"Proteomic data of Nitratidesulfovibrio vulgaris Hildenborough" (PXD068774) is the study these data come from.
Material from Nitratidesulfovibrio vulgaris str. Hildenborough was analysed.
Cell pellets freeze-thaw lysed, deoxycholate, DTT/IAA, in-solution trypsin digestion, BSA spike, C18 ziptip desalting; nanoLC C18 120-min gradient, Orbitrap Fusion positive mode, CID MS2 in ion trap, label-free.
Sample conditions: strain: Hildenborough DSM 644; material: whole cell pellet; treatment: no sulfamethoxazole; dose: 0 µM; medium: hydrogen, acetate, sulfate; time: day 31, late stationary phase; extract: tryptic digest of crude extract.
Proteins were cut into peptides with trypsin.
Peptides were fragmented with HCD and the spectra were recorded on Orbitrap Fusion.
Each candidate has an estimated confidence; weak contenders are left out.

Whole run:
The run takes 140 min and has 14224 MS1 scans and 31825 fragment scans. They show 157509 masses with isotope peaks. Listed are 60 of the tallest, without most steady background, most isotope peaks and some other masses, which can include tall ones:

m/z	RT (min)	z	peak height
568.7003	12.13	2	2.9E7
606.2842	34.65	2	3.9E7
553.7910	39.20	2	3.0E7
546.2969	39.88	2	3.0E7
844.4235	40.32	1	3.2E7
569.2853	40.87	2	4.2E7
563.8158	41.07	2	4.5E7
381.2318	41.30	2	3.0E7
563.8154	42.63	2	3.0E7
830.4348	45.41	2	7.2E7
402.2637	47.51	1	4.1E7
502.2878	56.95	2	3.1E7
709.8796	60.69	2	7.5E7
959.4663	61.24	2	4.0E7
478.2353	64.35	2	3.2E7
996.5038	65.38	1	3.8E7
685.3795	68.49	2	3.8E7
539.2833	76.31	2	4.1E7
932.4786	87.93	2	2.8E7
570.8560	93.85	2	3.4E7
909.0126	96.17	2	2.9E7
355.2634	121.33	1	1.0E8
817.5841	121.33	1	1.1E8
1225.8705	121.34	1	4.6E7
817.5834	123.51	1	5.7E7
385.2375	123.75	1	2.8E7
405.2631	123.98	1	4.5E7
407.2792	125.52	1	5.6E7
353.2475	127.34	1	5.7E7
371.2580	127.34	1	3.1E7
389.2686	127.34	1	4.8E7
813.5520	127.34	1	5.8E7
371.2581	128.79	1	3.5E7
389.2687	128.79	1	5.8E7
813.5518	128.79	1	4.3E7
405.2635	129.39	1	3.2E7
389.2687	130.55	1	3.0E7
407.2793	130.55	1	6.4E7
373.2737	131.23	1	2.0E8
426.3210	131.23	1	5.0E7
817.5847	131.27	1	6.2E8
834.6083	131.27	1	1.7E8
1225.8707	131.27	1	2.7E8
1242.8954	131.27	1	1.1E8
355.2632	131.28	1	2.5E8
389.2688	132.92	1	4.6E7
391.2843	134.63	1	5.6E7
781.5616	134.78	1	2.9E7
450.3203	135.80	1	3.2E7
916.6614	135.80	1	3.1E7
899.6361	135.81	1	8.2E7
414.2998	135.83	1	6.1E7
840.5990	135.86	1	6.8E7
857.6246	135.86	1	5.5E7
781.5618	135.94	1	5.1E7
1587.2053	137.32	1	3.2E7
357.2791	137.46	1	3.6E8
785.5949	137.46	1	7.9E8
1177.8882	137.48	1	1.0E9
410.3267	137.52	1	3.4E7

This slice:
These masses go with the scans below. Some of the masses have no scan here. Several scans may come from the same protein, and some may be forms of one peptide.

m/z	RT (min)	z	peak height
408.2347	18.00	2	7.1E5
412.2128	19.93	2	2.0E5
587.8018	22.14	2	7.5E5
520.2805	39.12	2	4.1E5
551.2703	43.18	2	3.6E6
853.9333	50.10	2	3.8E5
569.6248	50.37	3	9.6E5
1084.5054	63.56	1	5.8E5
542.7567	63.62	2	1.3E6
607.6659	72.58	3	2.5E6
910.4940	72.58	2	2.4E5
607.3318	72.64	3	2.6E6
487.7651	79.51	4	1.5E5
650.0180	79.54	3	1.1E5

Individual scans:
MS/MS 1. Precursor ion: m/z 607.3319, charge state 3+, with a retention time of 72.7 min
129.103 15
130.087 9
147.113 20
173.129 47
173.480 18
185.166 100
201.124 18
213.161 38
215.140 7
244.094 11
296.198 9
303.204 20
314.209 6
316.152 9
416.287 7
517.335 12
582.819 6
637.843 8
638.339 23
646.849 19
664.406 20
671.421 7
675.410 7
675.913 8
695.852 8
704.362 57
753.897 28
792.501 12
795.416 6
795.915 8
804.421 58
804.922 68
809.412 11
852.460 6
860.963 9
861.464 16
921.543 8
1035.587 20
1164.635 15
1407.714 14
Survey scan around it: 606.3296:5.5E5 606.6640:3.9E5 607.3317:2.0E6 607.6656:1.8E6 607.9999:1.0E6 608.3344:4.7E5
Sequence: VLTVDQENEKFTLGVK, high, 99%
From: Small ribosomal subunit protein bS1 (rpsA, Q726F8)
Labelled peaks:
a2	185.166
y14²⁺ M+1	804.922
y14²⁺	804.421
y12²⁺	704.362
internal TV-CO	173.129
b2	213.161
y13²⁺	753.897
y1	147.113
y3	303.204
y6	664.406
y9	1035.587
y11²⁺	646.849
internal TV	201.124
y15²⁺ M+1	861.464
y1-H2O	129.103
y10	1164.635
y12	1407.714
y7	792.501
y5	517.335
internal DQ	244.094
y15²⁺	860.963
y1-NH3	130.087
b3-H2O	296.198
internal TVD	316.152
y8	921.543
y11-H2O²⁺	637.843
y12-NH3²⁺	695.852
y14-NH3²⁺	795.915
internal LT	215.140
y4	416.287
y14-H2O²⁺	795.416
b3	314.209
y10²⁺	582.819

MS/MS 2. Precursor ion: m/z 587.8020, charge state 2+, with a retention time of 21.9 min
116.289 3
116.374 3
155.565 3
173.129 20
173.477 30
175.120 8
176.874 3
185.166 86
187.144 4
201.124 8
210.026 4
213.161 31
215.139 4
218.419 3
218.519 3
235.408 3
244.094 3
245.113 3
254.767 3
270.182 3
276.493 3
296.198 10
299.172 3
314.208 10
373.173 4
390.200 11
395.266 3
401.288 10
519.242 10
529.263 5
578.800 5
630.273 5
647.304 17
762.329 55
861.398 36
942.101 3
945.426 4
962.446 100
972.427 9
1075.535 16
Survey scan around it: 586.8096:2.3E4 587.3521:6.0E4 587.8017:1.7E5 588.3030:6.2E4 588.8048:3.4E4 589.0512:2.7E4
Compared with scan 1, this peptide measures about 645.38 Da lighter. The peaks in common include that scan's b2 and b3. Moved by the same mass: scan 1's y9 to 390.200 (y3 here), y10 to 519.242 (y4 here), y12 to 762.329 (y6 here).
Sequence: VLTVDQENEK, high, 99%
From: Small ribosomal subunit protein bS1 (rpsA, Q726F8)
Labelled peaks:
y8	962.446
a2	185.166
y6	762.329
y7	861.398
b2	213.161
internal TV-CO	173.129
y5	647.304
y9	1075.535
y3	390.200
b3	314.208
y4	519.242
b3-H2O	296.198
internal TV	201.124
y9-H2O²⁺	529.263
p-H2O²⁺	578.800
y5-NH3	630.273
y8-NH3	945.426
y3-NH3	373.173
internal LT-CO	187.144
internal LT	215.139
b4-H2O	395.266
internal DQ	244.094

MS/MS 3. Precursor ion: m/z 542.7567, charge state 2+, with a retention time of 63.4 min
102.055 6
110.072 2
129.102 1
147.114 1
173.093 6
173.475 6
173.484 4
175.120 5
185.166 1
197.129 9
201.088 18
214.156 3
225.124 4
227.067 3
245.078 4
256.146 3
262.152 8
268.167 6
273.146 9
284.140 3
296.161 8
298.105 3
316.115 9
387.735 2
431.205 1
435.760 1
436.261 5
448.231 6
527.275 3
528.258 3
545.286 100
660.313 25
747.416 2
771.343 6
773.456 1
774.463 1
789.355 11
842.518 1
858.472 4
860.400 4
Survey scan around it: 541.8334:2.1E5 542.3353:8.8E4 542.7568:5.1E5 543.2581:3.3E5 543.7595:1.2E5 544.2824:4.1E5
Sequence: (-17.03)-QLAEDPWSR, high, 99%
From: Small ribosomal subunit protein bS1 (rpsA, Q726F8)
Labelled peaks:
y4	545.286
y5	660.313
internal AE	201.088
y6	789.355
y4²⁺	273.146
internal AED	316.115
a2	197.129
b3	296.161
y2	262.152
immonium E	102.055
y3	448.231
y6-H2O	771.343
internal AE-CO	173.093
a3	268.167
y1	175.120
b2	225.124
y7	860.400
internal ED	245.078
internal ED-H2O	227.067
y4-NH3	528.258
internal PW-CO	256.146
internal AED-H2O	298.105
y4-H2O	527.275
internal PW	284.140
y3-NH3	431.205

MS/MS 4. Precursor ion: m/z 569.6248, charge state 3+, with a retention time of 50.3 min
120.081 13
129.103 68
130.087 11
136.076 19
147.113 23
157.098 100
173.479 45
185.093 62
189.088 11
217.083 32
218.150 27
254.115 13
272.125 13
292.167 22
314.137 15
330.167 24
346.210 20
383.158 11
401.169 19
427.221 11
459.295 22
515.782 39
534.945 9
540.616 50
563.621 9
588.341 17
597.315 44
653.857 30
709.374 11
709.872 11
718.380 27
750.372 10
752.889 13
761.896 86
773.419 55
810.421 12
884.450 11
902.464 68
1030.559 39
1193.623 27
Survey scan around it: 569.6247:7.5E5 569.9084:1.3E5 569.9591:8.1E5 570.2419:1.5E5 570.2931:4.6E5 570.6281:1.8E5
Sequence: SPSEIYKEGQEIQAK, high, 99%
From: Small ribosomal subunit protein bS1 (rpsA, Q726F8)
Labelled peaks:
a2	157.098
y13²⁺	761.896
y1-H2O	129.103
y8	902.464
b2	185.093
y7	773.419
y14³⁺	540.616
y10²⁺	597.315
y9²⁺	515.782
y9	1030.559
internal SE	217.083
y11²⁺	653.857
y12²⁺	718.380
y10	1193.623
y2	218.150
internal SEI	330.167
y1	147.113
internal YK	292.167
y4	459.295
y3	346.210
immonium Y	136.076
b4	401.169
y5	588.341
internal PSE	314.137
y13-H2O²⁺	752.889
b3-H2O	254.115
b3	272.125
y14²⁺	810.421
internal PSEI	427.221
y1-NH3	130.087
internal SE-CO	189.088
y12-NH3²⁺	709.872
y8-H2O	884.450
y12-H2O²⁺	709.374
b4-H2O	383.158
p-H2O³⁺	563.621

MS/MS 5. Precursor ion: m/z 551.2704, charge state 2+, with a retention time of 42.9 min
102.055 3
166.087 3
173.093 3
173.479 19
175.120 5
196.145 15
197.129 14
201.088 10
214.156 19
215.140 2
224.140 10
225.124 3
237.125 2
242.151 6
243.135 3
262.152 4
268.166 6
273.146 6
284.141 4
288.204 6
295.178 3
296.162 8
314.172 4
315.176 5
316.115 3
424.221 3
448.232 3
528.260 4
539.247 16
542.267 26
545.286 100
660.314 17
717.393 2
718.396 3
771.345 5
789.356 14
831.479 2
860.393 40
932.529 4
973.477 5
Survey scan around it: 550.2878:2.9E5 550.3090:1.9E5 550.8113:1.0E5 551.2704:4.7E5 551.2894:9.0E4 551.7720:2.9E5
Compared with scan 3, the neutral mass is about 17.03 Da heavier. Recurring here: scan 3's y1, y2, y3, y4, y4²⁺, y5, y6 and y7. Moved by the same mass: scan 3's b2 to 242.151.
Sequence: QLAEDPWSR, high, 99%
From: Small ribosomal subunit protein bS1 (rpsA, Q726F8)
Labelled peaks:
y4	545.286
y7	860.393
p-H2O²⁺	542.267
a2	214.156
y5	660.314
b5-H2O	539.247
y6	789.356
b2-H2O	224.140
internal AE	201.088
b3-NH3	296.162
b2	242.151
y4²⁺	273.146
y8	973.477
y6-H2O	771.345
y1	175.120
internal LAE	314.172
y2	262.152
internal PW	284.141
y4-NH3	528.260
y3	448.232
b3-H2O	295.178
b4-H2O	424.221
b2-NH3	225.124
internal AED	316.115
immonium E	102.055
internal AE-CO	173.093

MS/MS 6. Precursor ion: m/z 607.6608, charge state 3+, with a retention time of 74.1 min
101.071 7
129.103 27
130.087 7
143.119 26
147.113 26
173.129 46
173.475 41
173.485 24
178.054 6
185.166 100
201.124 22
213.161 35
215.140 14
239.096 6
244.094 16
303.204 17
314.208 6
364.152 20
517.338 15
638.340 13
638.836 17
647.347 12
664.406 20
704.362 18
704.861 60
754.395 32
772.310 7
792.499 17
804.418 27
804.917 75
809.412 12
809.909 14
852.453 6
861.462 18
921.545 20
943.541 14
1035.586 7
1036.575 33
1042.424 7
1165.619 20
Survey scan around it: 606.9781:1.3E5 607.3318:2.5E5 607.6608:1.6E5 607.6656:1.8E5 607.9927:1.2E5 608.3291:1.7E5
Relative to scan 1, this peptide measures about 0.99 Da heavier. The peaks in common include scan 1's b2, b3, y1, y3, y5, y6, y7 and y8. Moved by the same mass, divided by the ion's charge: scan 1's y9 to 1036.575, y10 to 1165.619, y11²⁺ to 647.347, y12²⁺ to 704.861, y13²⁺ to 754.395.
Sequence: VLTVDQEN(+0.98)EKFTLGVK, high, 98%
From: Small ribosomal subunit protein bS1 (rpsA, Q726F8)
Labelled peaks:
a2	185.166
y14²⁺	804.917
y12²⁺	704.861
internal TV-CO	173.129
b2	213.161
y9	1036.575
y13²⁺	754.395
y1-H2O	129.103
y1	147.113
internal TV	201.124
y10	1165.619
y8	921.545
y6	664.406
y15²⁺	861.462
y3	303.204
y7	792.499
y11-NH3²⁺	638.836
internal DQ	244.094
y5	517.338
internal LT	215.140
y11-H2O²⁺	638.340
y11²⁺	647.347
y1-NH3	130.087
immonium Q	101.071
y15-H2O²⁺	852.453
b3	314.208

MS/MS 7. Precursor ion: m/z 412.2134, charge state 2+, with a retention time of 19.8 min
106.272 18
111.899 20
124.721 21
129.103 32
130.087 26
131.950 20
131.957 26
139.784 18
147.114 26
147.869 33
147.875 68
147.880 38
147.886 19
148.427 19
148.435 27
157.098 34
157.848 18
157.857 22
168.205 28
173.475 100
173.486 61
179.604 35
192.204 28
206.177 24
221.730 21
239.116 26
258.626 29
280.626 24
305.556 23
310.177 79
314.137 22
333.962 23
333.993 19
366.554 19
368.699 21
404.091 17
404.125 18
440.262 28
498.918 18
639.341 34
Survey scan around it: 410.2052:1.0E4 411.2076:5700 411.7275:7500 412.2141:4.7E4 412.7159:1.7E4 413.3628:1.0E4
Compared with scan 4, this peptide measures about 883.44 Da lighter. The peaks in common include scan 4's y1. Moved by the same mass, divided by the ion's charge: scan 4's y10 to 310.177 (y2 here), y14²⁺ to 368.699 (y6²⁺ here).
Sequence: SPSEIYK, fairly high, 95%
From: Small ribosomal subunit protein bS1 (rpsA, Q726F8)
Labelled peaks:
y2	310.177
a2	157.098
y5	639.341
y1-H2O	129.103
y1-NH3	130.087
y1	147.114
y6²⁺	368.699

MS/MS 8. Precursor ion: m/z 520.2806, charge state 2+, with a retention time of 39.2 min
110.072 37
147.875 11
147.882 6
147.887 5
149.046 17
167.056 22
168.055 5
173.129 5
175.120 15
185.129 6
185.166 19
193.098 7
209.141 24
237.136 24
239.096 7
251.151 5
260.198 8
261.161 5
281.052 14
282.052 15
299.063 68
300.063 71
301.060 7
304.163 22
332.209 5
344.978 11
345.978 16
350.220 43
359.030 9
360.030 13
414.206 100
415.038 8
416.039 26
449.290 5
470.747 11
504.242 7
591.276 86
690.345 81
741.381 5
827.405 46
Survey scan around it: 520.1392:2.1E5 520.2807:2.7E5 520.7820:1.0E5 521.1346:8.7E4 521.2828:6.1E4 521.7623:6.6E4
Sequence: VIHVSAEER, high, 99%
From: Small ribosomal subunit protein bS1 (rpsA, Q726F8)
Labelled peaks:
y7²⁺	414.206
y5	591.276
y6	690.345
y7	827.405
b3	350.220
immonium H	110.072
internal HV	237.136
internal HV-CO	209.141
y2	304.163
a2	185.166
y1	175.120
y8²⁺	470.747
y4	504.242
internal IH	251.151
b3-H2O	332.209
b4	449.290

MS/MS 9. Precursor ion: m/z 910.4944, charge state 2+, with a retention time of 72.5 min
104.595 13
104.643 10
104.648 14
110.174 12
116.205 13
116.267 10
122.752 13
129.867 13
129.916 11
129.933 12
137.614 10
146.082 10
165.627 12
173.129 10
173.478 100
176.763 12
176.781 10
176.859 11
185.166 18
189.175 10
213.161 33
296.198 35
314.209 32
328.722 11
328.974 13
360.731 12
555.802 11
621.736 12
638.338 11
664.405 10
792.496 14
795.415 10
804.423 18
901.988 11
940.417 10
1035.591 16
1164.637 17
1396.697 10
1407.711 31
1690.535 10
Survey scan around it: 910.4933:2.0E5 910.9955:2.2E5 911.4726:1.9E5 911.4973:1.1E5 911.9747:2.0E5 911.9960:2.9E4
The same neutral mass as scan 1, at another charge and at about the same time. Shared peaks include that scan's b2, b3, y6, y7, y9, y10, y12 and y14²⁺.
Sequence: VLTVDQENEKFTLGVK, fairly high, 90%
From: Small ribosomal subunit protein bS1 (rpsA, Q726F8)
Labelled peaks:
b3-H2O	296.198
b2	213.161
b3	314.209
y12	1407.711
a2	185.166
y14²⁺	804.423
y10	1164.637
y9	1035.591
y7	792.496
p-NH3²⁺	901.988
y11-NH3²⁺	638.338
y6	664.405
y14-H2O²⁺	795.415

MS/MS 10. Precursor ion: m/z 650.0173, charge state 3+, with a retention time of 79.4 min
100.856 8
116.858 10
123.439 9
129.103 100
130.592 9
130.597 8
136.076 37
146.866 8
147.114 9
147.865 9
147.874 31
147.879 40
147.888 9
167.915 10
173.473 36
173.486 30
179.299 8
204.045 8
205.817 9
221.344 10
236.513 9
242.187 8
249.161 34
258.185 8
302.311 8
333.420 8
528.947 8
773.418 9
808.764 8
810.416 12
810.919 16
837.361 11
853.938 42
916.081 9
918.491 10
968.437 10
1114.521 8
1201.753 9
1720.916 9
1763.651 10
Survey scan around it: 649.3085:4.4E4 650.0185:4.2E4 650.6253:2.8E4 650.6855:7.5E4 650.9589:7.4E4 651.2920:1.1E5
Compared with scan 4, this peptide measures about 241.18 Da heavier. Recurring here: scan 4's y1, y7 and y14²⁺.
Sequence: IKSPSEIYKEGQEIQAK, fairly high, 90%
From: Small ribosomal subunit protein bS1 (rpsA, Q726F8)
Labelled peaks:
y1-H2O	129.103
y15²⁺	853.938
immonium Y	136.076
y14²⁺ M+1	810.919
y14²⁺	810.416
b8	918.491
y1	147.114
y7	773.418
b2	242.187

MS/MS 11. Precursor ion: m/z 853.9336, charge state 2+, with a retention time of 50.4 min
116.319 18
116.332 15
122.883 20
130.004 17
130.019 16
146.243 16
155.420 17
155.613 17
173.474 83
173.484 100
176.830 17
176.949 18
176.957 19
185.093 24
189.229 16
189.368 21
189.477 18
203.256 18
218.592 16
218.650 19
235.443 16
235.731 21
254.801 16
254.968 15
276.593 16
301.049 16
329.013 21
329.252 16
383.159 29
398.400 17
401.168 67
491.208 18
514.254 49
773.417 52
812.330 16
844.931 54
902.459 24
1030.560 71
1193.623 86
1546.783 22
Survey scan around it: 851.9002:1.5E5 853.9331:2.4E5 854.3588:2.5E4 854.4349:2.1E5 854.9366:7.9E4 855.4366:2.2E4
The same neutral mass as scan 4, in a different charge state and at about the same time. Shared peaks include scan 4's b2, b4, y7, y8, y9 and y10.
Sequence: SPSEIYKEGQEIQAK, fairly high, 90%
From: Small ribosomal subunit protein bS1 (rpsA, Q726F8)
Labelled peaks:
y10	1193.623
y9	1030.560
b4	401.168
p-H2O²⁺	844.931
y7	773.417
b5	514.254
b4-H2O	383.159
y8	902.459
b2	185.093

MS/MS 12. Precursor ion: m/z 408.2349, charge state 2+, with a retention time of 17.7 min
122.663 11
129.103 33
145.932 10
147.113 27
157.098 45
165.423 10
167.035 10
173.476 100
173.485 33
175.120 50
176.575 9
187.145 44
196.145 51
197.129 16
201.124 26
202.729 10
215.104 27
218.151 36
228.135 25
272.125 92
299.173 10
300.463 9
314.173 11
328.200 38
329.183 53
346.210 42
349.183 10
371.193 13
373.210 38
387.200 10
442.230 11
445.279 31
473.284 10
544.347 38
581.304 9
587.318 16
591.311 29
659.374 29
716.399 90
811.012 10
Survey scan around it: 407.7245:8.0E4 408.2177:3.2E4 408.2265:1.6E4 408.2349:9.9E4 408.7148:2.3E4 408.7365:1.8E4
Sequence: VGDVVQAK, high, 99%
From: Small ribosomal subunit protein bS1 (rpsA, Q726F8)
Labelled peaks:
b3	272.125
y7	716.399
y3-NH3	329.183
b2	157.098
y3	346.210
y5	544.347
y3-H2O	328.200
y2	218.151
a2	129.103
y4	445.279
y6	659.374
y1	147.113
internal DV	215.104
y2-NH3	201.124
internal VQ	228.135
b4	371.193
internal DVVQ	442.230
internal DVV	314.173
internal VQA	299.173

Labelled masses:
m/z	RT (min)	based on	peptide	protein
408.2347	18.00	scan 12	VGDVVQAK	rpsA
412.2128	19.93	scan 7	SPSEIYK	rpsA
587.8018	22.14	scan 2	VLTVDQENEK	rpsA
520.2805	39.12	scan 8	VIHVSAEER	rpsA
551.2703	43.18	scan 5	QLAEDPWSR	rpsA
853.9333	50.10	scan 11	SPSEIYKEGQEIQAK	rpsA
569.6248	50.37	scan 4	SPSEIYKEGQEIQAK	rpsA
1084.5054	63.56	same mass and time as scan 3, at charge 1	(-17.03)-QLAEDPWSR	rpsA
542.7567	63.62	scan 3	(-17.03)-QLAEDPWSR	rpsA
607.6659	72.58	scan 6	VLTVDQEN(+0.98)EKFTLGVK	rpsA
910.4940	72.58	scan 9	VLTVDQENEKFTLGVK	rpsA
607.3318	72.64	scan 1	VLTVDQENEKFTLGVK	rpsA
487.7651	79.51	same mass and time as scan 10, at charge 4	IKSPSEIYKEGQEIQAK	rpsA
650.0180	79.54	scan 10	IKSPSEIYKEGQEIQAK	rpsA

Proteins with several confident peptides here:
- Scans 1, 2, 3, 4, 5, 6, 7, 8, 9, 10, 11 and 12: 8 peptides of Small ribosomal subunit protein bS1 (rpsA, Q726F8). These scans cover residues 427-459 and 504-529 of its 577 residues.